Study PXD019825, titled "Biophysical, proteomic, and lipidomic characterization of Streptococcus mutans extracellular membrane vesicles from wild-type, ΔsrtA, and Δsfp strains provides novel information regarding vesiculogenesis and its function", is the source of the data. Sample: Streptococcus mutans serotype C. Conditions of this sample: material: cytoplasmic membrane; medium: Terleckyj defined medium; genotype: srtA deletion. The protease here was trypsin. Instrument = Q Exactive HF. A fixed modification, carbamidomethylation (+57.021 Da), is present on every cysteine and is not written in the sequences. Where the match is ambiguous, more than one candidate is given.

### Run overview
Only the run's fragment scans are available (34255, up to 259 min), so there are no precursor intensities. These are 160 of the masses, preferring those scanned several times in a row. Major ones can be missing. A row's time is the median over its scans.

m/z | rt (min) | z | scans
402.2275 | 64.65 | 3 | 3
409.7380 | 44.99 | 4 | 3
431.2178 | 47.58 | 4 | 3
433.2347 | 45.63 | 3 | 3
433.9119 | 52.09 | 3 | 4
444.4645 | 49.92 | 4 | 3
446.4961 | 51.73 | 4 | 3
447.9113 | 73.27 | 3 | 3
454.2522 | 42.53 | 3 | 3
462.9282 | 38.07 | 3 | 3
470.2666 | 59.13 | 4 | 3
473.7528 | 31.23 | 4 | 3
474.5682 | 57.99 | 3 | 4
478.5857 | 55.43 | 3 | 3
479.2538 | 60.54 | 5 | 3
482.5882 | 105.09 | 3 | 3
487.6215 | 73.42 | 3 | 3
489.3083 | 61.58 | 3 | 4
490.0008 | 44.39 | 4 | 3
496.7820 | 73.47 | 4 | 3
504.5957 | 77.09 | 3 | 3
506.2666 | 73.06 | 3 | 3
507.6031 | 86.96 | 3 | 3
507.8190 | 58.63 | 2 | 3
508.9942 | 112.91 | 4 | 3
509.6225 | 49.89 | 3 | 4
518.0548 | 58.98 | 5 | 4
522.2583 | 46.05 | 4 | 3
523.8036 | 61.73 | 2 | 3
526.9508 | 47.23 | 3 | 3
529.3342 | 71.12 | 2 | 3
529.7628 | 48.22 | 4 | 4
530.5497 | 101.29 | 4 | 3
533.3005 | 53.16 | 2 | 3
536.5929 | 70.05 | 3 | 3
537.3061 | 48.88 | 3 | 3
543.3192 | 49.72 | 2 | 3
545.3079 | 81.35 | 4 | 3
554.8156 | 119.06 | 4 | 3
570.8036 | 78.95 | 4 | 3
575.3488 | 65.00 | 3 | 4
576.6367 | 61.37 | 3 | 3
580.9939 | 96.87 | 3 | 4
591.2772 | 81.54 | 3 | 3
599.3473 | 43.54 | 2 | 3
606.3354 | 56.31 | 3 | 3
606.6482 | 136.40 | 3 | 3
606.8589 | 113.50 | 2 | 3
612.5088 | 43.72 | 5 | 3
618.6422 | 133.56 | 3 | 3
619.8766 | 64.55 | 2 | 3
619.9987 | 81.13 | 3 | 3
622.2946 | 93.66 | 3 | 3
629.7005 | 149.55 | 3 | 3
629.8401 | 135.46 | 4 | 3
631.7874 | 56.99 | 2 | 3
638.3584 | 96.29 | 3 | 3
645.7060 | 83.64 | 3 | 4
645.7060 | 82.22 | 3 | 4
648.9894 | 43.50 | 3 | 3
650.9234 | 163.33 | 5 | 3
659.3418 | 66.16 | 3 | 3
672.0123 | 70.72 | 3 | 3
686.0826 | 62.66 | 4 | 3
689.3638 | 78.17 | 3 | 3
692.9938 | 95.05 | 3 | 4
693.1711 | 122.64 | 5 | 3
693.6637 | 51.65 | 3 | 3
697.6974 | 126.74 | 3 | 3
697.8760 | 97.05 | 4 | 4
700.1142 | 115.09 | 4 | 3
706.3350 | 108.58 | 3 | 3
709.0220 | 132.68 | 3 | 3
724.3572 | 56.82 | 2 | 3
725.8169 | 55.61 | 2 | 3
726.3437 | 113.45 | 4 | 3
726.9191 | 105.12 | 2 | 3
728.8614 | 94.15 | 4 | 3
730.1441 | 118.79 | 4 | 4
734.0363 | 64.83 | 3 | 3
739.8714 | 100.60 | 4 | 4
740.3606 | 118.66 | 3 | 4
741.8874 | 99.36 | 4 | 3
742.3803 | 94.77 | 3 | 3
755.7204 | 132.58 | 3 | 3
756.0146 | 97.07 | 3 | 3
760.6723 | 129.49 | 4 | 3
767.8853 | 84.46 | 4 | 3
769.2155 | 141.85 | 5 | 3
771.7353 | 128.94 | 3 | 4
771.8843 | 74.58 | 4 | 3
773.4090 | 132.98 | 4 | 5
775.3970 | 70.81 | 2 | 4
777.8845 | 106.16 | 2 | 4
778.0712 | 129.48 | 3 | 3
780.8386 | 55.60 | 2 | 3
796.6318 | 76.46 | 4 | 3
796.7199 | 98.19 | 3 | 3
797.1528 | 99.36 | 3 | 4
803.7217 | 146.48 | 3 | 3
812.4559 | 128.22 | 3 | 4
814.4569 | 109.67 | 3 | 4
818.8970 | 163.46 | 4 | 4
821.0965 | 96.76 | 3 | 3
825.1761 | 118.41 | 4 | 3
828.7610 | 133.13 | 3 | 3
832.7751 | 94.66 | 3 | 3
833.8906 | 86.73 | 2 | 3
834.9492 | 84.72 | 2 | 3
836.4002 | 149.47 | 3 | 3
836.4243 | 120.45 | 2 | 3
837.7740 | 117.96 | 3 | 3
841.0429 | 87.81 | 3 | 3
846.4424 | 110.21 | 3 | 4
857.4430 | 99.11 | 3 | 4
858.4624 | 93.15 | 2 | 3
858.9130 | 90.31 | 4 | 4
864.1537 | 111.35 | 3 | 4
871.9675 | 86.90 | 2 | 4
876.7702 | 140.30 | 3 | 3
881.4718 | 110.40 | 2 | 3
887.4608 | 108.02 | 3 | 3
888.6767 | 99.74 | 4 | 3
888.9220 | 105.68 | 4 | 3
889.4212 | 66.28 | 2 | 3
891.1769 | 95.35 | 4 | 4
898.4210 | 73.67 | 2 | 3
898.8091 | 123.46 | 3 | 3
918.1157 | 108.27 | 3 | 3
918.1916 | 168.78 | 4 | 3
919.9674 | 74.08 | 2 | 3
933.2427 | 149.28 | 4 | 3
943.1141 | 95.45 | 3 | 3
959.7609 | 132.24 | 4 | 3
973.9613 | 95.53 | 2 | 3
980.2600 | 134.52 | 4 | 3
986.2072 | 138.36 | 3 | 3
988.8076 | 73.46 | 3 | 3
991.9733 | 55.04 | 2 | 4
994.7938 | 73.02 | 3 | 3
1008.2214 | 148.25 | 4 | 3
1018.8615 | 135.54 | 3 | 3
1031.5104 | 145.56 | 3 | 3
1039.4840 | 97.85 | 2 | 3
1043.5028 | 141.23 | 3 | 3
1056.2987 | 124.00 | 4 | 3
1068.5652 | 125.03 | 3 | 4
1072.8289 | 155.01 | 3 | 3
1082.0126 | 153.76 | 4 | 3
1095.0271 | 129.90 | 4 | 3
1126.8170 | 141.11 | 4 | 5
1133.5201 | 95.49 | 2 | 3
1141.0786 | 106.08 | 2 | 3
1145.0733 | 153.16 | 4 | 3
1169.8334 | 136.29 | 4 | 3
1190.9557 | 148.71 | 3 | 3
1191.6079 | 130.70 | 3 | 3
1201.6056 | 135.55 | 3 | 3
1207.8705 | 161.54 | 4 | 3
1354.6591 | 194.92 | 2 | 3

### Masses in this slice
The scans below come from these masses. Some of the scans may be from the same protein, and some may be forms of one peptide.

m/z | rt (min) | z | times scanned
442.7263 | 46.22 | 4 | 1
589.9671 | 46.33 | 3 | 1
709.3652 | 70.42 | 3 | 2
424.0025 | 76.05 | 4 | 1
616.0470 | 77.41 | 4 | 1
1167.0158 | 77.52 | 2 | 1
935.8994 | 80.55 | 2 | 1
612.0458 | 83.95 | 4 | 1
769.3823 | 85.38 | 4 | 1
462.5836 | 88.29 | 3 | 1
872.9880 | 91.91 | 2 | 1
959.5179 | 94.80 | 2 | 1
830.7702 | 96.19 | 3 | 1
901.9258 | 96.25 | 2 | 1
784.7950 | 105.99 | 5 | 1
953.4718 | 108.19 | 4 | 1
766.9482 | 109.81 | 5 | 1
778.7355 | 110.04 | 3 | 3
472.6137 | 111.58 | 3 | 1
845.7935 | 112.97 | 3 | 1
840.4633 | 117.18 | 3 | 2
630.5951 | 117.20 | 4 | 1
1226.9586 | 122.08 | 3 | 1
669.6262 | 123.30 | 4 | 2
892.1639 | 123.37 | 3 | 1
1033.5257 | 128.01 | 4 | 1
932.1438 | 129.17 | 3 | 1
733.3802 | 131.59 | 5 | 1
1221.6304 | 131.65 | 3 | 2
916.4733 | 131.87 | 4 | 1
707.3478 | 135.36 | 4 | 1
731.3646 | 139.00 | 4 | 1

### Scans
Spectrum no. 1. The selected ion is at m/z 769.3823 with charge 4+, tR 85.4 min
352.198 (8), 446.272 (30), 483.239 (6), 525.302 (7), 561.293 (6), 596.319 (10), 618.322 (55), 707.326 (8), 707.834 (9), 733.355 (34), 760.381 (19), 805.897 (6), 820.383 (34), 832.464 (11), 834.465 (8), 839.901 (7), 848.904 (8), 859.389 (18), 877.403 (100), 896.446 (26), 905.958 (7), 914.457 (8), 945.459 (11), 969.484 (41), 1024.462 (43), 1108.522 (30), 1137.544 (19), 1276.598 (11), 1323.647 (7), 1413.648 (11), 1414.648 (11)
Call: TLHMLHIDEGEHPVSIQLFGSDGDSLAR (confidence 0.99)
From: tRNA-dihydrouridine synthase (SMU_187c, Q8DW83)
Explained peaks:
352.198 8 b3
446.272 30 y4
483.239 6 b4
525.302 7 int(PVSIQ)
561.293 6 y5
596.319 10 b5
618.322 55 y6
707.326 8 b12++
707.834 9 b12++ iso1
733.355 34 y7
760.381 19 ?
805.897 6 ?
820.383 34 y8
832.464 11 ?
834.465 8 ?
839.901 7 b15-H2O++
848.904 8 b15++
859.389 18 y9-H2O
877.403 100 y9
896.446 26 b16-H2O++
905.958 7 ?
914.457 8 ?
945.459 11 ?
969.484 41 b17++
1024.462 43 y10
1108.522 30 ?
1137.544 19 y11
1276.598 11 b11
1323.647 7 ?
1413.648 11 b12
1414.648 11 b12 iso1

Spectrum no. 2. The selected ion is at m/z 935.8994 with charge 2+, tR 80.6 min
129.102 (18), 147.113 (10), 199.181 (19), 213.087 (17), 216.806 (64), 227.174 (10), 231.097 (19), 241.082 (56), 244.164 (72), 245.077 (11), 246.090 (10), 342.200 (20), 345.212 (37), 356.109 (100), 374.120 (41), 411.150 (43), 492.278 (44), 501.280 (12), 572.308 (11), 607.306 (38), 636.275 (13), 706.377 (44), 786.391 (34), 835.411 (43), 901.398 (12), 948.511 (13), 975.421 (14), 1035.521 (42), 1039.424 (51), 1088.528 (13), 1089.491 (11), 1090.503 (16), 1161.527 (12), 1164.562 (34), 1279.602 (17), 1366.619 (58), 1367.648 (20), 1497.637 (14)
Call: EEDMSDESLEVDFTPK (confidence 0.99)
From: DNA translocase FtsK (ftsK, Q8DSX7)
Explained peaks:
129.102 18 y1-H2O
147.113 10 y1
199.181 19 ?
213.087 17 ?
216.806 64 ?
227.174 10 ?
231.097 19 a2
241.082 56 b2-H2O
244.164 72 y2
245.077 11 int(ED)
246.090 10 ?
342.200 20 int(LEV)
345.212 37 y3
356.109 100 b3-H2O
374.120 41 b3
411.150 43 ?
492.278 44 y4
501.280 12 ?
572.308 11 ?
607.306 38 y5
636.275 13 ?
706.377 44 y6
786.391 34 ?
835.411 43 y7
901.398 12 ?
948.511 13 y8
975.421 14 ?
1035.521 42 y9
1039.424 51 ?
1088.528 13 ?
1089.491 11 ?
1090.503 16 ?
1161.527 12 ?
1164.562 34 y10
1279.602 17 y11
1366.619 58 y12
1367.648 20 ?
1497.637 14 ?

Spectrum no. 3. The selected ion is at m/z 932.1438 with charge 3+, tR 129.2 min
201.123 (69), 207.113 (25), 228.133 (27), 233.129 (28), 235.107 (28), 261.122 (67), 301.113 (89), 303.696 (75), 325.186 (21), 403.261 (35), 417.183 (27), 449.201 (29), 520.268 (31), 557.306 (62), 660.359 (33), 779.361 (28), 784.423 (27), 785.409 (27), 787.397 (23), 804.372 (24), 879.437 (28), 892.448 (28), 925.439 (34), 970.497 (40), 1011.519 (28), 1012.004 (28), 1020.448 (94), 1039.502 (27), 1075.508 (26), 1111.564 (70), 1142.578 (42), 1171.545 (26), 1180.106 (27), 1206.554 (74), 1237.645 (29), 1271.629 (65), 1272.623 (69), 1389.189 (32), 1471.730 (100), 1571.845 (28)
Call: no confident match

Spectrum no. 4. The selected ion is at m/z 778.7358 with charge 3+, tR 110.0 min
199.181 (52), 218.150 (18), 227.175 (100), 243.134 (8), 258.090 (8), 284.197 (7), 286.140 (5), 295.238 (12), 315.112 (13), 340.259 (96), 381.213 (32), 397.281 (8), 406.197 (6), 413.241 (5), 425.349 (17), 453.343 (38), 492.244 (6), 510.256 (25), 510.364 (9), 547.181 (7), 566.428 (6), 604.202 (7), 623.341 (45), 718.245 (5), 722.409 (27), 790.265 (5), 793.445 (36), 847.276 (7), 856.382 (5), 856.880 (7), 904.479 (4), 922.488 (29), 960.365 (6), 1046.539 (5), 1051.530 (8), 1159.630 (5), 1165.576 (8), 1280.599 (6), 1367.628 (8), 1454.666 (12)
Call: LLLIIGPCSSDNEEAVLEYAK (confidence 0.99)
From: Phospho-2-dehydro-3-deoxyheptonate aldolase (aroG, Q8DSF2)
Explained peaks:
199.181 52 a2
218.150 18 y2
227.175 100 b2
243.134 8 int(LE)
258.090 8 int(PC)
284.197 7 int(IIG)
286.140 5 ?
295.238 12 ?
315.112 13 int(GPC)
340.259 96 b3
381.213 32 y3
397.281 8 int(LIIG)
406.197 6 int(LEY)
413.241 5 int(EAVL)
425.349 17 a4
453.343 38 b4
492.244 6 y4-H2O
510.256 25 y4
510.364 9 ?
547.181 7 int(PCSSD)
566.428 6 b5
604.202 7 ?
623.341 45 y5
718.245 5 ?
722.409 27 y6
790.265 5 ?
793.445 36 y7
847.276 7 ?
856.382 5 y15++
856.880 7 y15++ iso1
904.479 4 y8-H2O
922.488 29 y8
960.365 6 ?
1046.539 5 ?
1051.530 8 y9
1159.630 5 ?
1165.576 8 y10
1280.599 6 y11
1367.628 8 y12
1454.666 12 y13

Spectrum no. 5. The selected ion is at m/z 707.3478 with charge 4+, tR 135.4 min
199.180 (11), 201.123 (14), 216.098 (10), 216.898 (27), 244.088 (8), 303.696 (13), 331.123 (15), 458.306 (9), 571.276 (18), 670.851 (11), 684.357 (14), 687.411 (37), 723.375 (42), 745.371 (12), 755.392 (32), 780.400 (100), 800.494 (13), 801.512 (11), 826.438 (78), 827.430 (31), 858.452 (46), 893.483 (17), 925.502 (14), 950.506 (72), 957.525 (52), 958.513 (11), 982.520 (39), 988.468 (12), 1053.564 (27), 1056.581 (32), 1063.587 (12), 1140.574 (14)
Call: TGWSDASLAVENALAAESAGVAALAMHGR (confidence 0.90)
From: tRNA-dihydrouridine synthase (SMU_187c, Q8DW83)
Explained peaks:
199.180 11 ?
201.123 14 ?
216.098 10 int(SAG)
216.898 27 ?
244.088 8 ?
303.696 13 ?
331.123 15 ?
458.306 9 ?
571.276 18 y5
670.851 11 y14++
684.357 14 y6
687.411 37 ?
723.375 42 ?
745.371 12 ?
755.392 32 y7
780.400 100 ?
800.494 13 ?
801.512 11 ?
826.438 78 y8
827.430 31 ?
858.452 46 ?
893.483 17 ?
925.502 14 y9
950.506 72 ?
957.525 52 ?
958.513 11 ?
982.520 39 y10
988.468 12 b10
1053.564 27 y11
1056.581 32 ?
1063.587 12 ?
1140.574 14 y12

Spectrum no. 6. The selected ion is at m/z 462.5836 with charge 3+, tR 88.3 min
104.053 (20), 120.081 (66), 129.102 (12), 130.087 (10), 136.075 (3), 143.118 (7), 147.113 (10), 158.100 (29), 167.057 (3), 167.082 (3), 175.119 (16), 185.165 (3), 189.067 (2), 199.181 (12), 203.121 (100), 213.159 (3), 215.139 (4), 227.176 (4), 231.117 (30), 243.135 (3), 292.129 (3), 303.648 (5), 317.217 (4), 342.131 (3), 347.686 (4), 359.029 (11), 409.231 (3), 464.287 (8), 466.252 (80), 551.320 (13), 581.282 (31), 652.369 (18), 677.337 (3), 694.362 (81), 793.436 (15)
Call: ILEETFTSFGIK at M+1 (confidence 0.98)
From: DNA translocase FtsK (ftsK, Q8DSX7)
Explained peaks:
104.053 20 ?
120.081 66 Imm-F
129.102 12 y1-H2O
130.087 10 y1-NH3
136.075 3 ?
143.118 7 ?
147.113 10 y1
158.100 29 ?
167.057 3 ?
167.082 3 ?
175.119 16 ?
185.165 3 ?
189.067 2 ?
199.181 12 a2
203.121 100 ?
213.159 3 ?
215.139 4 ?
227.176 4 b2
231.117 30 ?
243.135 3 ?
292.129 3 int(SFG)
303.648 5 ?
317.217 4 y3
342.131 3 ?
347.686 4 ?
359.029 11 ?
409.231 3 ?
464.287 8 y4
466.252 80 ?
551.320 13 y5
581.282 31 ?
652.369 18 y6
677.337 3 ?
694.362 81 ?
793.436 15 ?

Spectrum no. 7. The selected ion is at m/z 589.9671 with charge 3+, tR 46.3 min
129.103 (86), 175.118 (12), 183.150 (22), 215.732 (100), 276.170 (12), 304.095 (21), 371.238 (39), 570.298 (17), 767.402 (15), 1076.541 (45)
Call: GDMLFKPIDENHPVR (confidence 0.90)
From: DNA translocase FtsK (ftsK, Q8DSX7)
Explained peaks:
129.103 86 ?
175.118 12 y1
183.150 22 ?
215.732 100 ?
276.170 12 ?
304.095 21 b3
371.238 39 y3
570.298 17 ?
767.402 15 ?
1076.541 45 y9

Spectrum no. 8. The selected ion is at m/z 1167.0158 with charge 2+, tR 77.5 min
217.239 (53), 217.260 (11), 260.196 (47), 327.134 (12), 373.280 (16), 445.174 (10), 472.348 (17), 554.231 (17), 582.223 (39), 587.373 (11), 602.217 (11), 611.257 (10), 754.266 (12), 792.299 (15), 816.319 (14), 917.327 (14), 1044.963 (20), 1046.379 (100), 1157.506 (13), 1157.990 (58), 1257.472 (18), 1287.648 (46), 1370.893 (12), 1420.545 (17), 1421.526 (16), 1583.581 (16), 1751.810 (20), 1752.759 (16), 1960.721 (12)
Call: GGSNEHGDYEPNYYYDVLLK (confidence 0.99)
From: Phospho-2-dehydro-3-deoxyheptonate aldolase (aroG, Q8DSF2)
Explained peaks:
217.239 53 ?
217.260 11 ?
260.196 47 y2
327.134 12 int(YY)
373.280 16 y3
445.174 10 ?
472.348 17 y4
554.231 17 a6
582.223 39 b6
587.373 11 y5
602.217 11 ?
611.257 10 ?
754.266 12 b8
792.299 15 b14++
816.319 14 int(PNYYYD)
917.327 14 b9
1044.963 20 ?
1046.379 100 b10
1157.506 13 ?
1157.990 58 ?
1257.472 18 b12
1287.648 46 y10
1370.893 12 ?
1420.545 17 b13
1421.526 16 ?
1583.581 16 b14
1751.810 20 y14
1752.759 16 ?
1960.721 12 ?

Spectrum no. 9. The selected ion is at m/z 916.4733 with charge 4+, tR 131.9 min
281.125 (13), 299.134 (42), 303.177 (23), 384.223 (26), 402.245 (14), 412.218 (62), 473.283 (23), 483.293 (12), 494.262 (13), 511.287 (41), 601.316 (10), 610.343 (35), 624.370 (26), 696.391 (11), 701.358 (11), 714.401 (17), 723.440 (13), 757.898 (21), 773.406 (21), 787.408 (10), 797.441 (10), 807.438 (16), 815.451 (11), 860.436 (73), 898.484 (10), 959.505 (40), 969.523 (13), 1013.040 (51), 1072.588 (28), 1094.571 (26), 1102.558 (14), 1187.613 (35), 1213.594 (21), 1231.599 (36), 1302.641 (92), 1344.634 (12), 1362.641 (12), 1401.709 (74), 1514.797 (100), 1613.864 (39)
Call: VITETGLTTADEMLYPSNLVLVDDLVSYHAVGAR (confidence 0.99)
From: Phospho-2-dehydro-3-deoxyheptonate aldolase (aroG, Q8DSF2)
Explained peaks:
281.125 13 int(PSN-H2O)
299.134 42 int(PSN)
303.177 23 y3
384.223 26 ?
402.245 14 y4
412.218 62 int(PSNL)
473.283 23 y5
483.293 12 ?
494.262 13 ?
511.287 41 int(PSNLV)
601.316 10 b6
610.343 35 y6
624.370 26 int(PSNLVL)
696.391 11 b7-H2O
701.358 11 y13++
714.401 17 b7
723.440 13 ?
757.898 21 y14++
773.406 21 y7
787.408 10 ?
797.441 10 b8-H2O
807.438 16 y15++
815.451 11 b8
860.436 73 y8
898.484 10 b9-H2O
959.505 40 y9
969.523 13 b10-H2O
1013.040 51 y19++
1072.588 28 y10
1094.571 26 y20++
1102.558 14 b11
1187.613 35 y11
1213.594 21 b12-H2O
1231.599 36 b12
1302.641 92 y12
1344.634 12 b13-H2O
1362.641 12 b13
1401.709 74 y13
1514.797 100 y14
1613.864 39 y15

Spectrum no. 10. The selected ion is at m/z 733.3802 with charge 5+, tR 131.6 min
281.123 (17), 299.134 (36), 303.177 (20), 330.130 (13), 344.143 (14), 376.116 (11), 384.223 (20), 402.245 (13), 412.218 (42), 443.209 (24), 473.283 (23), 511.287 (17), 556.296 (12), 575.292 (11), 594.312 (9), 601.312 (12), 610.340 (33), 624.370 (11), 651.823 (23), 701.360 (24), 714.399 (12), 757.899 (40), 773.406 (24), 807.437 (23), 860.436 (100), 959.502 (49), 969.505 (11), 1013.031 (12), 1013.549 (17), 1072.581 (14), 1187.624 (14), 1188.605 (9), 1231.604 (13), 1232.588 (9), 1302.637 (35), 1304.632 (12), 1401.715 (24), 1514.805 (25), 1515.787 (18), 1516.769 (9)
The same neutral mass as scan 9, in a different charge state and at about the same time. Shared peaks include that scan's y11, y12, y13, y13++, y14, y14++, y15++ and y19++.
Call: VITETGLTTADEMLYPSNLVLVDDLVSYHAVGAR (confidence 0.99)
From: Phospho-2-dehydro-3-deoxyheptonate aldolase (aroG, Q8DSF2)
Explained peaks:
281.123 17 int(PSN-H2O)
299.134 36 int(PSN)
303.177 20 y3
330.130 13 int(VDD)
344.143 14 int(DDL)
376.116 11 int(DEM)
384.223 20 ?
402.245 13 y4
412.218 42 int(PSNL)
443.209 24 int(LVDD)
473.283 23 y5
511.287 17 int(PSNLV)
556.296 12 ?
575.292 11 ?
594.312 9 y11++
601.312 12 b6
610.340 33 y6
624.370 11 int(PSNLVL)
651.823 23 y12++
701.360 24 y13++
714.399 12 b7
757.899 40 y14++
773.406 24 y7
807.437 23 y15++
860.436 100 y8
959.502 49 y9
969.505 11 ?
1013.031 12 y19++
1013.549 17 ?
1072.581 14 y10
1187.624 14 y11
1188.605 9 y33+++
1231.604 13 b12
1232.588 9 ?
1302.637 35 y12
1304.632 12 ?
1401.715 24 y13
1514.805 25 y14
1515.787 18 ?
1516.769 9 ?

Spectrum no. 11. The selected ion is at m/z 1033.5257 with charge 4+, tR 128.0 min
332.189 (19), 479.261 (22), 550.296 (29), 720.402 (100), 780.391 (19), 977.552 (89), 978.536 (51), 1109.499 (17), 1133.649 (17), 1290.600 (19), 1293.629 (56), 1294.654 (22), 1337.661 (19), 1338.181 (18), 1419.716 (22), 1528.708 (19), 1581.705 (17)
Call: QTQVLYHQALQALDVTAEDHLIDAYCGVGSIGLAFANK at M+1 (confidence 0.55)
From: Uncharacterized RNA methyltransferase SMU_1779c (SMU_1779c, Q8DSK3), if the peptide is right
Explained peaks:
332.189 19 y3
479.261 22 y4
550.296 29 y5
720.402 100 y7
780.391 19 ?
977.552 89 y10
978.536 51 ?
1109.499 17 ?
1133.649 17 y12
1290.600 19 ?
1293.629 56 b23-NH3++
1294.654 22 ?
1337.661 19 b24++
1338.181 18 ?
1419.716 22 ?
1528.708 19 ?
1581.705 17 ?

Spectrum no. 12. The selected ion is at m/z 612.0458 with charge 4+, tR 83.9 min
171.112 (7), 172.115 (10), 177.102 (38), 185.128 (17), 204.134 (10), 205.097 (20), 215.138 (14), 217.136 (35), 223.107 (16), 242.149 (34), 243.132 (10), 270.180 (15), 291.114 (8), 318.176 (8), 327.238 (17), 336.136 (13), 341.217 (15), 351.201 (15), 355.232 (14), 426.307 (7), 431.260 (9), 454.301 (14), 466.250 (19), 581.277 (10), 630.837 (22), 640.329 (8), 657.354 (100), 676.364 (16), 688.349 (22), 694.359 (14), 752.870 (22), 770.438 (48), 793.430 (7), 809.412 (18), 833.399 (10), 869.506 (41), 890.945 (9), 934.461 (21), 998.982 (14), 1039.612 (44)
Call: GFMIESYLEDGRQDKPEVFGK (confidence 0.90)
From: Phospho-2-dehydro-3-deoxyheptonate aldolase (aroG, Q8DSF2)
Explained peaks:
171.112 7 ?
172.115 10 ?
177.102 38 a2
185.128 17 ?
204.134 10 y2
205.097 20 b2
215.138 14 ?
217.136 35 ?
223.107 16 ?
242.149 34 ?
243.132 10 ?
270.180 15 ?
291.114 8 ?
318.176 8 ?
327.238 17 ?
336.136 13 b3
341.217 15 ?
351.201 15 y3
355.232 14 ?
426.307 7 ?
431.260 9 ?
454.301 14 ?
466.250 19 ?
581.277 10 ?
630.837 22 y11++
640.329 8 ?
657.354 100 ?
676.364 16 y6
688.349 22 y12++
694.359 14 ?
752.870 22 y13++
770.438 48 ?
793.430 7 ?
809.412 18 y14++
833.399 10 ?
869.506 41 ?
890.945 9 y15++
934.461 21 y16++
998.982 14 y17++
1039.612 44 ?
Probably mixed in: AIGLVIPELNGK (2+, m/z 612.37): 185.128 is b2; 242.149 is b3; 318.176 is y3; 355.232 is b4; 431.260 is y4; 454.301 is b5; 657.354 is y6; 770.438 is y7; 869.506 is y8; 1039.612 is y10

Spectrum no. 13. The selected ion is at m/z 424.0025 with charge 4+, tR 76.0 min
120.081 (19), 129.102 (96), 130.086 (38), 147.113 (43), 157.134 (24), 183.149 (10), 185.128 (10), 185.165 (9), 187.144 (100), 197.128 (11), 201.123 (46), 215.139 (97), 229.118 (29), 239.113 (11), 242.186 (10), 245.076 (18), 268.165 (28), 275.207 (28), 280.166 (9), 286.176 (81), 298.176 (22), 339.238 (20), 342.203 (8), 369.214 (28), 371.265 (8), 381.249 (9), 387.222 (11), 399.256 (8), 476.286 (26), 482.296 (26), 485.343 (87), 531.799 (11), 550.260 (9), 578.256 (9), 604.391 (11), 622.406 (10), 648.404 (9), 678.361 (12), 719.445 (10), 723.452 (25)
Call: TLAITLEDLTHPLKK (confidence 0.99)
From: YbhB/YbcL family Raf kinase inhibitor-like protein (IGS65_000370, A0AAX1K3B4)
Explained peaks:
120.081 19 ?
129.102 96 y1-H2O
130.086 38 y1-NH3
147.113 43 y1
157.134 24 int(LA-CO)
183.149 10 ?
185.128 10 int(LA)
185.165 9 ?
187.144 100 a2
197.128 11 b2-H2O
201.123 46 int(DL-CO)
215.139 97 b2
229.118 29 int(DL)
239.113 11 int(TH)
242.186 10 int(LK)
245.076 18 int(ED)
268.165 28 b3-H2O
275.207 28 y2
280.166 9 ?
286.176 81 b3
298.176 22 ?
339.238 20 int(PLK)
342.203 8 ?
369.214 28 ?
371.265 8 y3-NH3
381.249 9 b4-H2O
387.222 11 ?
399.256 8 b4
476.286 26 y8++
482.296 26 b5-H2O
485.343 87 y4
531.799 11 y9-H2O++
550.260 9 ?
578.256 9 ?
604.391 11 ?
622.406 10 y5
648.404 9 ?
678.361 12 ?
719.445 10 ?
723.452 25 y6

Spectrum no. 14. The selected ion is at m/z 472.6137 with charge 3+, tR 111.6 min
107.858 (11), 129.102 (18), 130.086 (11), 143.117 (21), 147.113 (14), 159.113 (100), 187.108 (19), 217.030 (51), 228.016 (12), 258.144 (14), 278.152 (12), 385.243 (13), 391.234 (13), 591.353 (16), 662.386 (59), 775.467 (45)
Call: SVAVNGIIASILMK (confidence 0.99)
From: DNA translocase FtsK (ftsK, Q8DSX7)
Explained peaks:
107.858 11 ?
129.102 18 y1-H2O
130.086 11 y1-NH3
143.117 21 ?
147.113 14 y1
159.113 100 a2
187.108 19 b2
217.030 51 ?
228.016 12 ?
258.144 14 b3
278.152 12 y2
385.243 13 int(IIAS)
391.234 13 y3
591.353 16 y5
662.386 59 y6
775.467 45 y7

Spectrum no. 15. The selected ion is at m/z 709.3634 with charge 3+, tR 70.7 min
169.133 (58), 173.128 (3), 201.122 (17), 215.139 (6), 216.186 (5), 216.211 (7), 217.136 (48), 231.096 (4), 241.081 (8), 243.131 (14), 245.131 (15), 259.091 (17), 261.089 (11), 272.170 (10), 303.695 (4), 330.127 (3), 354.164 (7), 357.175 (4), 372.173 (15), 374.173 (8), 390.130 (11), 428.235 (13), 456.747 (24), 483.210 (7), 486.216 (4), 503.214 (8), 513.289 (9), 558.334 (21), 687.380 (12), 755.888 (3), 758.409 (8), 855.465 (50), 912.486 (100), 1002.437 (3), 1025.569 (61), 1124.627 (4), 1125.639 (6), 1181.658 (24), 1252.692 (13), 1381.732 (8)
Call: LMEELEEAGVIGPAEGTKPR (confidence 0.99)
From: DNA translocase FtsK (ftsK, Q8DSX7)
Explained peaks:
169.133 58 ?
173.128 3 ?
201.122 17 ?
215.139 6 int(EL-CO)
216.186 5 ?
216.211 7 ?
217.136 48 a2
231.096 4 int(EE-CO)
241.081 8 int(EE-H2O)
243.131 14 int(EL)
245.131 15 b2
259.091 17 int(EE)
261.089 11 int(ME)
272.170 10 y2
303.695 4 ?
330.127 3 int(EEA)
354.164 7 int(EEL-H2O)
357.175 4 int(EAGV)
372.173 15 int(EEL)
374.173 8 b3
390.130 11 int(MEE)
428.235 13 y8++
456.747 24 y9++
483.210 7 ?
486.216 4 ?
503.214 8 b4
513.289 9 y10++
558.334 21 y5
687.380 12 y6
755.888 3 y15++
758.409 8 y7
855.465 50 y8
912.486 100 y9
1002.437 3 b9
1025.569 61 y10
1124.627 4 y11
1125.639 6 ?
1181.658 24 y12
1252.692 13 y13
1381.732 8 y14

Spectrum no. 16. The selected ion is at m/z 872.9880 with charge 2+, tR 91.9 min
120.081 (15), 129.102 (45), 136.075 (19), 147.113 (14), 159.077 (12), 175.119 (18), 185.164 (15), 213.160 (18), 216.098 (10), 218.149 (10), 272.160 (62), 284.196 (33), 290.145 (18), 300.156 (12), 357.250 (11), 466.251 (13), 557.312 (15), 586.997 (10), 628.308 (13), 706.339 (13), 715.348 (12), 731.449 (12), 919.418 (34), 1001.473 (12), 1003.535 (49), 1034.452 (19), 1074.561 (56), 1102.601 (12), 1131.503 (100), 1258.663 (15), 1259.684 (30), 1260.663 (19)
Call: unknown

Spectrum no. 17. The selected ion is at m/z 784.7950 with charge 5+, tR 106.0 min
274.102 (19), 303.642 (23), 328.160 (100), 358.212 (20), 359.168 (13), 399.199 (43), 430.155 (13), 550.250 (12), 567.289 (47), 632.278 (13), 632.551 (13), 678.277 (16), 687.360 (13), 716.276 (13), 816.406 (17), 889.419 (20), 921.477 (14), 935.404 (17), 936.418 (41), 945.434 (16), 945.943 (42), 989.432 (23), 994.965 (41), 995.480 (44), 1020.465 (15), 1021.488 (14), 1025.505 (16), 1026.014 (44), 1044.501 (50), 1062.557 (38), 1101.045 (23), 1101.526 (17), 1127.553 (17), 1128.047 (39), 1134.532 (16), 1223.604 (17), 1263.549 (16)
Call: LIQQYENMNLINPFIVVDTNHDNSGKNYLEQVR at M+1 (confidence 0.50)
From: Phospho-2-dehydro-3-deoxyheptonate aldolase (aroG, Q8DSF2), if the peptide is right
Explained peaks:
274.102 19 ?
303.642 23 ?
328.160 100 ?
358.212 20 int(PFI)
359.168 13 int(NPF)
399.199 43 ?
430.155 13 ?
550.250 12 ?
567.289 47 ?
632.278 13 ?
632.551 13 ?
678.277 16 ?
687.360 13 ?
716.276 13 ?
816.406 17 ?
889.419 20 ?
921.477 14 y7
935.404 17 ?
936.418 41 y16-H2O++
945.434 16 y16++
945.943 42 y16++ iso1
989.432 23 ?
994.965 41 y17++
995.480 44 ?
1020.465 15 b8
1021.488 14 ?
1025.505 16 ?
1026.014 44 ?
1044.501 50 y18++
1062.557 38 ?
1101.045 23 y19++
1101.526 17 ?
1127.553 17 ?
1128.047 39 ?
1134.532 16 b9
1223.604 17 ?
1263.549 16 ?

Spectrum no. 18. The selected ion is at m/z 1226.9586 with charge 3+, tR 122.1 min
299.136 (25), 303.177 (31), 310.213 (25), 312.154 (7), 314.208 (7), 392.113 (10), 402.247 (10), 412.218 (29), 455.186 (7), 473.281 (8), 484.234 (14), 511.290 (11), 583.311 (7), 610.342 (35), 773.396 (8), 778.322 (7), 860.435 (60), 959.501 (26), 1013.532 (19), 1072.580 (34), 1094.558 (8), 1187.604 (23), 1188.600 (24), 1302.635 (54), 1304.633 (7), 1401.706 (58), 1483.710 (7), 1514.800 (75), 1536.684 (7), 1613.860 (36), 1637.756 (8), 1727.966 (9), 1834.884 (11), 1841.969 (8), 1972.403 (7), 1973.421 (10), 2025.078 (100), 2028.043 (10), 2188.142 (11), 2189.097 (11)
Against scan 10, the neutral mass is about 15.99 Da heavier. Shared peaks include that scan's y7, y8, y9, y10, y11, y12, y13 and y14.
Call: VITETGLTTADEM[Oxidation]LYPSNLVLVDDLVSYHAVGAR (confidence 0.90)
From: Phospho-2-dehydro-3-deoxyheptonate aldolase (aroG, Q8DSF2)
Explained peaks:
299.136 25 int(PSN)
303.177 31 y3
310.213 25 ?
312.154 7 ?
314.208 7 b3
392.113 10 int(DEM[Oxidation])
402.247 10 y4
412.218 29 int(PSNL)
455.186 7 ?
473.281 8 y5
484.234 14 ?
511.290 11 int(PSNLV)
583.311 7 b6-H2O
610.342 35 y6
773.396 8 y7
778.322 7 ?
860.435 60 y8
959.501 26 y9
1013.532 19 ?
1072.580 34 y10
1094.558 8 y20++
1187.604 23 y11
1188.600 24 y11 iso1
1302.635 54 y12
1304.633 7 ?
1401.706 58 y13
1483.710 7 ?
1514.800 75 y14
1536.684 7 ?
1613.860 36 y15
1637.756 8 ?
1727.966 9 ?
1834.884 11 ?
1841.969 8 ?
1972.403 7 ?
1973.421 10 ?
2025.078 100 y19
2028.043 10 ?
2188.142 11 y20
2189.097 11 ?

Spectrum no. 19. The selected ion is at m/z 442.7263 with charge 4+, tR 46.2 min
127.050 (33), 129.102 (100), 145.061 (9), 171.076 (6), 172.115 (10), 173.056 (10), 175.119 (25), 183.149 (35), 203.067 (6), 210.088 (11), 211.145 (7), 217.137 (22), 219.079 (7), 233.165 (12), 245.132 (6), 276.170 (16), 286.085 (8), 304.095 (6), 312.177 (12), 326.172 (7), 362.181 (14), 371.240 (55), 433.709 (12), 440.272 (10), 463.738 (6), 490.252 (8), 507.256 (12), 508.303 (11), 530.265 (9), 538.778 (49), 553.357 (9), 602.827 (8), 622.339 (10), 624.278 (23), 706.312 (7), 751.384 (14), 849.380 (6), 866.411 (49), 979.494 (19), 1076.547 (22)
The same neutral mass as scan 7, in a different charge state and at about the same time. The peaks in common include scan 7's b3, y1, y3 and y9.
Call: GDMLFKPIDENHPVR (confidence 0.99)
From: DNA translocase FtsK (ftsK, Q8DSX7)
Explained peaks:
127.050 33 ?
129.102 100 ?
145.061 9 a2
171.076 6 ?
172.115 10 ?
173.056 10 b2
175.119 25 y1
183.149 35 int(PI-CO)
203.067 6 ?
210.088 11 ?
211.145 7 int(PI)
217.137 22 int(ML-CO)
219.079 7 ?
233.165 12 ?
245.132 6 int(ML)
276.170 16 int(FK)
286.085 8 b3-H2O
304.095 6 b3
312.177 12 ?
326.172 7 int(PID)
362.181 14 ?
371.240 55 y3
433.709 12 y7++
440.272 10 ?
463.738 6 ?
490.252 8 y8++
507.256 12 ?
508.303 11 y4
530.265 9 y9-NH3++
538.778 49 y9++
553.357 9 ?
602.827 8 y10++
622.339 10 y5
624.278 23 ?
706.312 7 int(PIDENH)
751.384 14 y6
849.380 6 y7-NH3
866.411 49 y7
979.494 19 y8
1076.547 22 y9

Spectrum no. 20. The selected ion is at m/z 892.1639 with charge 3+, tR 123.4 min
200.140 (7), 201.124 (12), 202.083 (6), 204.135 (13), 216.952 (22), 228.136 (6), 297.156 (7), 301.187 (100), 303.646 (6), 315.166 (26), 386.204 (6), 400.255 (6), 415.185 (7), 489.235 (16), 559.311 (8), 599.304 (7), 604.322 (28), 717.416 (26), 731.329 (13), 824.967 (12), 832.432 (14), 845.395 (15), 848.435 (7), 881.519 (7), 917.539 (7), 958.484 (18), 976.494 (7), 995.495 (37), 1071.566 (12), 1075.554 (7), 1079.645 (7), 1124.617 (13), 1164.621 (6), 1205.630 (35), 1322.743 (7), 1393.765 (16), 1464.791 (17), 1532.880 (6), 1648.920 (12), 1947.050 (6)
Call: ISNLADDLALALAAQDVRIEAPIPGK (confidence 0.90)
From: DNA translocase FtsK (ftsK, Q8DSX7)
Explained peaks:
200.140 7 int(NL-CO)
201.124 12 b2
202.083 6 int(SN)
204.135 13 y2
216.952 22 ?
228.136 6 int(NL)
297.156 7 b3-H2O
301.187 100 y3
303.646 6 ?
315.166 26 b3
386.204 6 int(SNLA)
400.255 6 ?
415.185 7 int(LADD)
489.235 16 ?
559.311 8 ?
599.304 7 ?
604.322 28 ?
717.416 26 ?
731.329 13 ?
824.967 12 y16++
832.432 14 ?
845.395 15 ?
848.435 7 ?
881.519 7 y17++
917.539 7 ?
958.484 18 ?
976.494 7 ?
995.495 37 ?
1071.566 12 ?
1075.554 7 ?
1079.645 7 y10
1124.617 13 ?
1164.621 6 ?
1205.630 35 ?
1322.743 7 y12
1393.765 16 y13
1464.791 17 y14
1532.880 6 ?
1648.920 12 y16
1947.050 6 b19-NH3

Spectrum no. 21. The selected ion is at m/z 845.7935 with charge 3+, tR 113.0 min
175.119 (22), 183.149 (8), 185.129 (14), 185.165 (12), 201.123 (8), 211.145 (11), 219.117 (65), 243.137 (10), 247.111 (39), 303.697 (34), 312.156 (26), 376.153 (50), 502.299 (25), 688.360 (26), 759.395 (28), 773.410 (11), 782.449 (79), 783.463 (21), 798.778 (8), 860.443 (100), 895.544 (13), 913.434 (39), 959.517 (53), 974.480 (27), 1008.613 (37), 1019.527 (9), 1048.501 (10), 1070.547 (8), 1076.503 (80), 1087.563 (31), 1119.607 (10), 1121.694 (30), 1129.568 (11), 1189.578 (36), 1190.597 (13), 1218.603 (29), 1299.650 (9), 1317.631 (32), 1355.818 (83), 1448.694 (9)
Call: M[Oxidation]VELSVYNDIPHLLIPVVTNPR (confidence 0.90)
From: DNA translocase FtsK (ftsK, Q8DSX7)
Explained peaks:
175.119 22 y1
183.149 8 ?
185.129 14 ?
185.165 12 ?
201.123 8 ?
211.145 11 ?
219.117 65 a2
243.137 10 ?
247.111 39 b2
303.697 34 ?
312.156 26 b3-CH4SO
376.153 50 b3
502.299 25 ?
688.360 26 ?
759.395 28 ?
773.410 11 ?
782.449 79 y7
783.463 21 y14-H2O++
798.778 8 ?
860.443 100 ?
895.544 13 y8
913.434 39 ?
959.517 53 ?
974.480 27 ?
1008.613 37 y9
1019.527 9 ?
1048.501 10 ?
1070.547 8 ?
1076.503 80 ?
1087.563 31 ?
1119.607 10 ?
1121.694 30 y10
1129.568 11 ?
1189.578 36 ?
1190.597 13 ?
1218.603 29 ?
1299.650 9 ?
1317.631 32 ?
1355.818 83 y12
1448.694 9 ?

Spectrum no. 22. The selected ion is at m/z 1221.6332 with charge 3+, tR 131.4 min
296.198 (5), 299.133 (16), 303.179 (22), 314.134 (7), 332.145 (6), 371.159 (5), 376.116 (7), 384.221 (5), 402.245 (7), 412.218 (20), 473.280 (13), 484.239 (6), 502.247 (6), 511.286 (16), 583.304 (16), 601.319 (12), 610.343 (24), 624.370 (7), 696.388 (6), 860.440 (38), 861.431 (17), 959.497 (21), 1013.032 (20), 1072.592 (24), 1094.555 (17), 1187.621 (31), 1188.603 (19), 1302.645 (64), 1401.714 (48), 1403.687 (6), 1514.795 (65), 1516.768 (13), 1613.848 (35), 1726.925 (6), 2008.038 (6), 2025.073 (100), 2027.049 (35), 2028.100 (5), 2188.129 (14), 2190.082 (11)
Same neutral mass as scan 10, at another charge and at about the same time. Shared peaks include scan 10's y9, y10, y11, y12, y13, y14, y19++ and y33+++.
Call: VITETGLTTADEMLYPSNLVLVDDLVSYHAVGAR (confidence 0.90)
From: Phospho-2-dehydro-3-deoxyheptonate aldolase (aroG, Q8DSF2)
Explained peaks:
296.198 5 b3-H2O
299.133 16 int(PSN)
303.179 22 y3
314.134 7 int(TET-H2O)
332.145 6 int(TET)
371.159 5 ?
376.116 7 int(DEM)
384.221 5 ?
402.245 7 y4
412.218 20 int(PSNL)
473.280 13 y5
484.239 6 ?
502.247 6 ?
511.286 16 int(PSNLV)
583.304 16 b6-H2O
601.319 12 b6
610.343 24 y6
624.370 7 int(PSNLVL)
696.388 6 b7-H2O
860.440 38 y8
861.431 17 ?
959.497 21 y9
1013.032 20 y19++
1072.592 24 y10
1094.555 17 y20++
1187.621 31 y11
1188.603 19 y33+++
1302.645 64 y12
1401.714 48 y13
1403.687 6 ?
1514.795 65 y14
1516.768 13 ?
1613.848 35 y15
1726.925 6 y16
2008.038 6 y19-NH3
2025.073 100 y19
2027.049 35 ?
2028.100 5 ?
2188.129 14 y20
2190.082 11 ?

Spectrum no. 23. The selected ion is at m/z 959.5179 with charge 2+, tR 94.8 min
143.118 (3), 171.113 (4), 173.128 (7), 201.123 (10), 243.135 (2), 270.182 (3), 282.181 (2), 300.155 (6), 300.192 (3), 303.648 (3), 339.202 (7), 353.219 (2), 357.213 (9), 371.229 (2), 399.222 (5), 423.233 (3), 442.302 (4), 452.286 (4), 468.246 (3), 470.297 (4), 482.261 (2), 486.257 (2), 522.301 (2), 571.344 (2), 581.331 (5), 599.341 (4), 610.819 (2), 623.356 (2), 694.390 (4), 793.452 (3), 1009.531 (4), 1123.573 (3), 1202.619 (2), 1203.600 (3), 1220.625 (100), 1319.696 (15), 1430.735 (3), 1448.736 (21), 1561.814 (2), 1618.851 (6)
Call: SLVGIEVPNSEVATVTFR (confidence 0.99)
From: DNA translocase FtsK (ftsK, Q8DSX7)
Explained peaks:
143.118 3 int(GI-CO)
171.113 4 int(GI)
173.128 7 a2
201.123 10 b2
243.135 2 int(IE)
270.182 3 int(LVG)
282.181 2 b3-H2O
300.155 6 int(GIE)
300.192 3 b3
303.648 3 ?
339.202 7 b4-H2O
353.219 2 ?
357.213 9 b4
371.229 2 int(VATV)
399.222 5 int(VGIE)
423.233 3 y3
442.302 4 a5
452.286 4 b5-H2O
468.246 3 ?
470.297 4 b5
482.261 2 ?
486.257 2 ?
522.301 2 y4
571.344 2 a6
581.331 5 b6-H2O
599.341 4 b6
610.819 2 y11++
623.356 2 y5
694.390 4 y6
793.452 3 y7
1009.531 4 y9
1123.573 3 y10
1202.619 2 y11-H2O
1203.600 3 y11-NH3
1220.625 100 y11
1319.696 15 y12
1430.735 3 y13-H2O
1448.736 21 y13
1561.814 2 y14
1618.851 6 y15

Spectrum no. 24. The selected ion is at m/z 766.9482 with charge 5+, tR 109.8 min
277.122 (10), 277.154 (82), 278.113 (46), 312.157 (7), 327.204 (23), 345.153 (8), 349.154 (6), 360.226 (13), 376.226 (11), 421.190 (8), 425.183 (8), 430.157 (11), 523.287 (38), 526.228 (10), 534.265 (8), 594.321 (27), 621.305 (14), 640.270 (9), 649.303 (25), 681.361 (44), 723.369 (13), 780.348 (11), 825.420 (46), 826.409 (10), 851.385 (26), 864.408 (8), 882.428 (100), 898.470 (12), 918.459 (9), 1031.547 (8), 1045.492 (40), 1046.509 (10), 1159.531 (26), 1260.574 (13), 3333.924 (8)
Call: not identified
Seems to contain ions of: YLVFEASTGTENYQGEDQIYNFTNYGGSSAYNVK (5+, m/z 766.75): 277.154 is b2; 360.226 is y3; 376.226 is b3; 523.287 is y4; 594.321 is y5; 681.361 is y6; 723.369 is b6; 882.428 is y9; 1045.492 is y10; 1159.531 is y11

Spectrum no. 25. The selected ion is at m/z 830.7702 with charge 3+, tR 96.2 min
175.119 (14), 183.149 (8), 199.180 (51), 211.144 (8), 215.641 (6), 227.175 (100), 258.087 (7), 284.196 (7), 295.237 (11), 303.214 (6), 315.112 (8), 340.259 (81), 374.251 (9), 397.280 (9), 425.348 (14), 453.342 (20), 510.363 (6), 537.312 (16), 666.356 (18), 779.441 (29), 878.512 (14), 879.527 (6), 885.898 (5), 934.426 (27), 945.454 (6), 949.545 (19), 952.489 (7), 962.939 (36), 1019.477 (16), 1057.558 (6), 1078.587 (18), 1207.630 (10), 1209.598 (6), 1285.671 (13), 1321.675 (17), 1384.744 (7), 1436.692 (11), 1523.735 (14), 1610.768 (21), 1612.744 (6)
Relative to scan 4, the neutral mass is about 156.10 Da heavier. Shared peaks include that scan's b2, b3 and b4. Moved by the same mass: scan 4's y2 to 374.251 (y3 here), y3 to 537.312 (y4 here), y4 to 666.356 (y5 here), y5 to 779.441 (y6 here), y6 to 878.512 (y7 here).
Call: LLLIIGPCSSDNEEAVLEYAKR (confidence 0.99)
From: Phospho-2-dehydro-3-deoxyheptonate aldolase (aroG, Q8DSF2)
Explained peaks:
175.119 14 y1
183.149 8 ?
199.180 51 a2
211.144 8 ?
215.641 6 ?
227.175 100 b2
258.087 7 ?
284.196 7 int(IIG)
295.237 11 ?
303.214 6 y2
315.112 8 int(GPC)
340.259 81 b3
374.251 9 y3
397.280 9 int(LIIG)
425.348 14 a4
453.342 20 b4
510.363 6 ?
537.312 16 y4
666.356 18 y5
779.441 29 y6
878.512 14 y7
879.527 6 ?
885.898 5 y15++
934.426 27 y16++
945.454 6 ?
949.545 19 y8
952.489 7 ?
962.939 36 y17++
1019.477 16 y18++
1057.558 6 ?
1078.587 18 y9
1207.630 10 y10
1209.598 6 ?
1285.671 13 ?
1321.675 17 y11
1384.744 7 ?
1436.692 11 y12
1523.735 14 y13
1610.768 21 y14
1612.744 6 ?

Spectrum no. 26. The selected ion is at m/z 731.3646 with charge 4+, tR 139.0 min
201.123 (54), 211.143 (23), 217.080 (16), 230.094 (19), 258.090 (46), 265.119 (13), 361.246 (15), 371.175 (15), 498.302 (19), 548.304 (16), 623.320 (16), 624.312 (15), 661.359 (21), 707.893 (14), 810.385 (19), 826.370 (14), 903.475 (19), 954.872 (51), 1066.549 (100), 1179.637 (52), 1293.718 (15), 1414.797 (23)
Call: SITDPCLGWENTQQLIYEIYHTLK (confidence 0.90)
From: Phospho-2-dehydro-3-deoxyheptonate aldolase (aroG, Q8DSF2)
Explained peaks:
201.123 54 b2
211.143 23 ?
217.080 16 int(TD)
230.094 19 int(PC-CO)
258.090 46 int(PC)
265.119 13 ?
361.246 15 y3
371.175 15 int(PCL)
498.302 19 y4
548.304 16 ?
623.320 16 ?
624.312 15 ?
661.359 21 y5
707.893 14 ?
810.385 19 ?
826.370 14 b8-H2O
903.475 19 ?
954.872 51 ?
1066.549 100 y8
1179.637 52 y9
1293.718 15 ?
1414.797 23 ?

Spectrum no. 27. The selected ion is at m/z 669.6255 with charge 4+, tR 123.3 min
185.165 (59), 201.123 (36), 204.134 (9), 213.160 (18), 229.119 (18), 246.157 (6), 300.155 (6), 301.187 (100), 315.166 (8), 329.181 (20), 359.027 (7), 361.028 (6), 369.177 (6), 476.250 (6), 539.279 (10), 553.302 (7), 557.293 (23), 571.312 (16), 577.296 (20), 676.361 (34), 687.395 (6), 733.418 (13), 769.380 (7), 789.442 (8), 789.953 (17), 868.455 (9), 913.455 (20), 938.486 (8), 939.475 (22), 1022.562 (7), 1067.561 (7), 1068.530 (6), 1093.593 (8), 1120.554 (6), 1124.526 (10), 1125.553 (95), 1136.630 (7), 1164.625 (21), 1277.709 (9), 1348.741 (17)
Call: ISNLADDLALALAAQDVRIEAPIPGK at M+1 (confidence 0.60)
From: DNA translocase FtsK (ftsK, Q8DSX7), if the peptide is right
Explained peaks:
185.165 59 ?
201.123 36 b2
204.134 9 y2
213.160 18 ?
229.119 18 ?
246.157 6 ?
300.155 6 int(LAD)
301.187 100 y3
315.166 8 b3
329.181 20 ?
359.027 7 ?
361.028 6 ?
369.177 6 ?
476.250 6 ?
539.279 10 ?
553.302 7 ?
557.293 23 ?
571.312 16 ?
577.296 20 ?
676.361 34 ?
687.395 6 ?
733.418 13 ?
769.380 7 ?
789.442 8 ?
789.953 17 ?
868.455 9 ?
913.455 20 b9
938.486 8 ?
939.475 22 ?
1022.562 7 ?
1067.561 7 ?
1068.530 6 ?
1093.593 8 ?
1120.554 6 ?
1124.526 10 ?
1125.553 95 ?
1136.630 7 ?
1164.625 21 ?
1277.709 9 ?
1348.741 17 ?

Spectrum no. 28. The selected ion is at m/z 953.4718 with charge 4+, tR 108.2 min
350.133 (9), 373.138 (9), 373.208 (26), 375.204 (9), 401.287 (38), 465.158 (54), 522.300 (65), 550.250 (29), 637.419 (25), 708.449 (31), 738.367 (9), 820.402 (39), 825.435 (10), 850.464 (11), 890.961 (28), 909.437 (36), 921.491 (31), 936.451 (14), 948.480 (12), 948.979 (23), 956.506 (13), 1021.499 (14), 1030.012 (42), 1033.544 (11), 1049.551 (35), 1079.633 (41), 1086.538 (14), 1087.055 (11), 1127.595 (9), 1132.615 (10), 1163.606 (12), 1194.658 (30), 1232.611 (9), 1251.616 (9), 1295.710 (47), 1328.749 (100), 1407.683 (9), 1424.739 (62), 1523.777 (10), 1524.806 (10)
Call: VMLNALHAAQNSQNFIYN[Deamidated]GAEVETDGNSLAHVILR (confidence 0.90)
From: Phospho-2-dehydro-3-deoxyheptonate aldolase (aroG, Q8DSF2)
Explained peaks:
350.133 9 ?
373.138 9 int(N[Deamidated]GAE)
373.208 26 ?
375.204 9 int(NFI)
401.287 38 y3
465.158 54 ?
522.300 65 ?
550.250 29 ?
637.419 25 y5
708.449 31 y6
738.367 9 b14-NH3++
820.402 39 b15++
825.435 10 ?
850.464 11 b8
890.961 28 y17++
909.437 36 ?
921.491 31 b9
936.451 14 ?
948.480 12 y18++
948.979 23 precursor-H2O++++
956.506 13 ?
1021.499 14 y19-NH3++
1030.012 42 y19++
1033.544 11 ?
1049.551 35 b10
1079.633 41 y10
1086.538 14 y20++
1087.055 11 ?
1127.595 9 ?
1132.615 10 ?
1163.606 12 b11
1194.658 30 y11
1232.611 9 b12-H2O
1251.616 9 ?
1295.710 47 y12
1328.749 100 ?
1407.683 9 ?
1424.739 62 y13
1523.777 10 ?
1524.806 10 ?

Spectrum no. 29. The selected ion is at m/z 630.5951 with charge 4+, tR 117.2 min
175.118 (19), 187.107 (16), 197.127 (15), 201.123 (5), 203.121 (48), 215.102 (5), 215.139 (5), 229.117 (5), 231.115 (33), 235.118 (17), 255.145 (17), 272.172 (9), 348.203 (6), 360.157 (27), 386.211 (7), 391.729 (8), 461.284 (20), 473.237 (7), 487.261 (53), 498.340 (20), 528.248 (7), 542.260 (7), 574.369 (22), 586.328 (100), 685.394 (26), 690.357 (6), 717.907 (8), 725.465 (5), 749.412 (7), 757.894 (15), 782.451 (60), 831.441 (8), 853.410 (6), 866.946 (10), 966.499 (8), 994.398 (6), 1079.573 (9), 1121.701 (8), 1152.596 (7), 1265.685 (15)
Against scan 21, this peptide measures about 16.01 Da lighter. Recurring here: that scan's y1, y7 and y10.
Call: MVELSVYNDIPHLLIPVVTNPR (confidence 0.99)
From: DNA translocase FtsK (ftsK, Q8DSX7)
Explained peaks:
175.118 19 y1
187.107 16 int(SV)
197.127 15 int(PV)
201.123 5 int(LS)
203.121 48 a2
215.102 5 ?
215.139 5 ?
229.117 5 int(VE)
231.115 33 b2
235.118 17 int(PH)
255.145 17 y2-NH3
272.172 9 y2
348.203 6 int(IPH)
360.157 27 b3
386.211 7 y3
391.729 8 y7++
461.284 20 int(IPHL)
473.237 7 b4
487.261 53 y4
498.340 20 ?
528.248 7 ?
542.260 7 b5-H2O
574.369 22 int(PHLLI)
586.328 100 y5
685.394 26 y6
690.357 6 ?
717.907 8 ?
725.465 5 ?
749.412 7 ?
757.894 15 ?
782.451 60 y7
831.441 8 ?
853.410 6 ?
866.946 10 ?
966.499 8 ?
994.398 6 ?
1079.573 9 ?
1121.701 8 y10
1152.596 7 ?
1265.685 15 ?

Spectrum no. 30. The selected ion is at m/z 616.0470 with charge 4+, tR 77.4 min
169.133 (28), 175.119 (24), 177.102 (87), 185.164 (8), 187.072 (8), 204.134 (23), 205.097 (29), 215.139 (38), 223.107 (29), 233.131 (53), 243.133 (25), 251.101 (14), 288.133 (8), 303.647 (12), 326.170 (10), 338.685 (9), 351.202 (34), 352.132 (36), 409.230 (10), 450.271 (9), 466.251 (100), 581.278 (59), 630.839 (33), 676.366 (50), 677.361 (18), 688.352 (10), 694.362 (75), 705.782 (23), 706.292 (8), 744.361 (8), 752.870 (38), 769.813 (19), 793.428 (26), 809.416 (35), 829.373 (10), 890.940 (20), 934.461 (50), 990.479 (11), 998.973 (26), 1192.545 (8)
Compared with scan 12, the neutral mass is about 16.00 Da heavier. Recurring here: scan 12's y3, y6, y11++, y12++, y13++, y14++, y15++ and y16++. Moved by the same mass: that scan's b3 to 352.132.
Call: GFM[Oxidation]IESYLEDGRQDKPEVFGK (confidence 0.99)
From: Phospho-2-dehydro-3-deoxyheptonate aldolase (aroG, Q8DSF2)
Explained peaks:
169.133 28 ?
175.119 24 ?
177.102 87 a2
185.164 8 ?
187.072 8 ?
204.134 23 y2
205.097 29 b2
215.139 38 int(IE-CO)
223.107 29 int(SY-CO)
233.131 53 ?
243.133 25 int(IE)
251.101 14 int(SY)
288.133 8 b3-CH4SO
303.647 12 ?
326.170 10 int(PEV)
338.685 9 y6++
351.202 34 y3
352.132 36 b3
409.230 10 ?
450.271 9 y4
466.251 100 ?
581.278 59 ?
630.839 33 y11++
676.366 50 y6
677.361 18 ?
688.352 10 y12++
694.362 75 ?
705.782 23 ?
706.292 8 ?
744.361 8 y13-NH3++
752.870 38 y13++
769.813 19 ?
793.428 26 ?
809.416 35 y14++
829.373 10 ?
890.940 20 y15++
934.461 50 y16++
990.479 11 y17-NH3++
998.973 26 ?
1192.545 8 ?
Probably mixed in: EGLM[Oxidation]TTIHAYTGDQMVLDGPHR (4+, m/z 615.29): 175.119 is y1; 187.072 is b2; 409.230 is y3; 466.251 is y4; 581.278 is y5; 694.362 is y6; 793.428 is y7

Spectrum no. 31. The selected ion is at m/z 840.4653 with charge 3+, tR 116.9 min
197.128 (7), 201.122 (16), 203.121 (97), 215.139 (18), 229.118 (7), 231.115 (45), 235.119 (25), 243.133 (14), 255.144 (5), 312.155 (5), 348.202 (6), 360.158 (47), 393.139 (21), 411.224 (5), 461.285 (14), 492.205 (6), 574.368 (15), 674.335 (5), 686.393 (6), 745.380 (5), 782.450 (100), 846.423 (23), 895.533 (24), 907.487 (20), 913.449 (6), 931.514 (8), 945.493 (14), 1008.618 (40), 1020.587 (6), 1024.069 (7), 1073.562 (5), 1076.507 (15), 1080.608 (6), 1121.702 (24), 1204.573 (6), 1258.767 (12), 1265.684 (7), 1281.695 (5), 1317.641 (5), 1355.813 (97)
The same neutral mass as scan 29, at another charge and at about the same time. Recurring here: scan 29's b2, b3, y7 and y10.
Call: MVELSVYNDIPHLLIPVVTNPR (confidence 0.90)
From: DNA translocase FtsK (ftsK, Q8DSX7)
Explained peaks:
197.128 7 int(PV)
201.122 16 int(LS)
203.121 97 a2
215.139 18 int(EL-CO)
229.118 7 int(VE)
231.115 45 b2
235.119 25 int(PH)
243.133 14 int(EL)
255.144 5 y2-NH3
312.155 5 ?
348.202 6 int(IPH)
360.158 47 b3
393.139 21 int(YND)
411.224 5 ?
461.285 14 int(IPHL)
492.205 6 int(VYND)
574.368 15 int(PHLLI)
674.335 5 ?
686.393 6 ?
745.380 5 ?
782.450 100 y7
846.423 23 ?
895.533 24 y8
907.487 20 ?
913.449 6 ?
931.514 8 ?
945.493 14 ?
1008.618 40 y9
1020.587 6 ?
1024.069 7 y18++
1073.562 5 ?
1076.507 15 ?
1080.608 6 y19++
1121.702 24 y10
1204.573 6 ?
1258.767 12 y11
1265.684 7 ?
1281.695 5 ?
1317.641 5 ?
1355.813 97 y12
Probably mixed in: FLASHELDYIQMQVTAADEALR (3+, m/z 841.09): 745.380 is y7; 945.493 is y9; 1073.562 is y10; 1076.507 is b9; 1317.641 is b11

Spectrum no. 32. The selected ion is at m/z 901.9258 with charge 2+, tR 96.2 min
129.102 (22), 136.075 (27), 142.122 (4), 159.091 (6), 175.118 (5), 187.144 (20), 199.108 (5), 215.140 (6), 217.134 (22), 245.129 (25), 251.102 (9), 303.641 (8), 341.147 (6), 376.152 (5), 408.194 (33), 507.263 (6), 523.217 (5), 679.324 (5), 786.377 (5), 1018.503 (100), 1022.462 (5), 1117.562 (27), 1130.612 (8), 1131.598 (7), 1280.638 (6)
Call: DYPFYVPLEGTESTGK (confidence 0.90)
From: Type II toxin-antitoxin system PemK/MazF family toxin (IGS65_008495, A0AAX1K277)
Explained peaks:
129.102 22 y1-H2O
136.075 27 Imm-Y
142.122 4 ?
159.091 6 ?
175.118 5 ?
187.144 20 ?
199.108 5 ?
215.140 6 ?
217.134 22 int(PF-CO)
245.129 25 int(PF)
251.102 9 a2
303.641 8 ?
341.147 6 ?
376.152 5 b3
408.194 33 int(YPF)
507.263 6 int(PFYV)
523.217 5 b4
679.324 5 y7
786.377 5 ?
1018.503 100 y10
1022.462 5 ?
1117.562 27 y11
1130.612 8 ?
1131.598 7 ?
1280.638 6 y12

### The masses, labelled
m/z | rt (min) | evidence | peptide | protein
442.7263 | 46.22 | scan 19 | GDMLFKPIDENHPVR | ftsK
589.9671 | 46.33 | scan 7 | GDMLFKPIDENHPVR | ftsK
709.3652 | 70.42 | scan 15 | LMEELEEAGVIGPAEGTKPR | ftsK
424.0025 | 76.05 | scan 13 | TLAITLEDLTHPLKK | YbhB/YbcL family Raf kinase inhibitor-like protein (A0AAX1K3B4)
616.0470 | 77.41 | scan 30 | GFM[Oxidation]IESYLEDGRQDKPEVFGK | aroG
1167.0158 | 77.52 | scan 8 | GGSNEHGDYEPNYYYDVLLK | aroG
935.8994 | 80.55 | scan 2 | EEDMSDESLEVDFTPK | ftsK
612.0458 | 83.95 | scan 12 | GFMIESYLEDGRQDKPEVFGK | aroG
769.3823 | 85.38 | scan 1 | TLHMLHIDEGEHPVSIQLFGSDGDSLAR | tRNA-dihydrouridine synthase (Q8DW83)
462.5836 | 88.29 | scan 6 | ILEETFTSFGIK at M+1 | ftsK
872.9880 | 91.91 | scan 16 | unknown | -
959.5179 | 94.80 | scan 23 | SLVGIEVPNSEVATVTFR | ftsK
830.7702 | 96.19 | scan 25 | LLLIIGPCSSDNEEAVLEYAKR | aroG
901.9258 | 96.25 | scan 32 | DYPFYVPLEGTESTGK | Type II toxin-antitoxin system PemK/MazF family toxin (A0AAX1K277)
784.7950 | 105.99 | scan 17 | LIQQYENMNLINPFIVVDTNHDNSGKNYLEQVR at M+1 (uncertain) | aroG, if the peptide is right
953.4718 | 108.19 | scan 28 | VMLNALHAAQNSQNFIYN[Deamidated]GAEVETDGNSLAHVILR | aroG
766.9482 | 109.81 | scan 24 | unknown | -
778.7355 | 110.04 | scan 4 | LLLIIGPCSSDNEEAVLEYAK | aroG
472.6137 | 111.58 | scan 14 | SVAVNGIIASILMK | ftsK
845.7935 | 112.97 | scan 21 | M[Oxidation]VELSVYNDIPHLLIPVVTNPR | ftsK
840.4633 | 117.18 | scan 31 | MVELSVYNDIPHLLIPVVTNPR | ftsK
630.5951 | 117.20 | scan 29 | MVELSVYNDIPHLLIPVVTNPR | ftsK
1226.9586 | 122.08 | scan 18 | VITETGLTTADEM[Oxidation]LYPSNLVLVDDLVSYHAVGAR | aroG
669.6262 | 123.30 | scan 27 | ISNLADDLALALAAQDVRIEAPIPGK at M+1 (uncertain) | ftsK, if the peptide is right
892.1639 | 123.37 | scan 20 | ISNLADDLALALAAQDVRIEAPIPGK | ftsK
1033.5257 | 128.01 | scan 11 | QTQVLYHQALQALDVTAEDHLIDAYCGVGSIGLAFANK at M+1 (uncertain) | SMU_1779c, if the peptide is right
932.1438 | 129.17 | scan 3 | unknown | -
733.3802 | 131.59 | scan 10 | VITETGLTTADEMLYPSNLVLVDDLVSYHAVGAR | aroG
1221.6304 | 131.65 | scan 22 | VITETGLTTADEMLYPSNLVLVDDLVSYHAVGAR | aroG
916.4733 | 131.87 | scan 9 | VITETGLTTADEMLYPSNLVLVDDLVSYHAVGAR | aroG
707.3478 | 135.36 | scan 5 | TGWSDASLAVENALAAESAGVAALAMHGR | tRNA-dihydrouridine synthase (Q8DW83)
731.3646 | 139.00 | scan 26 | SITDPCLGWENTQQLIYEIYHTLK | aroG

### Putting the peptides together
- Scans 1 and 5: 2 peptides of tRNA-dihydrouridine synthase (SMU_187c, Q8DW83). These scans cover residues 61-88 and 150-178 of its 325 residues.
- Scans 2, 6, 7, 14, 15, 19, 20, 21, 23, 29 and 31: 8 peptides of DNA translocase FtsK (ftsK, Q8DSX7). These scans cover residues 296-311, 345-356, 384-427, 475-488, 503-524, 662-676 and 762-781 of its 787 residues. Scan 27 may belong here too.
- Scans 4, 8, 9, 10, 12, 18, 22, 25, 26, 28 and 30: 7 peptides of Phospho-2-dehydro-3-deoxyheptonate aldolase (aroG, Q8DSF2). These scans cover residues 47-68, 127-160, 190-244 and 298-342 of its 344 residues. Scan 17 may belong here too.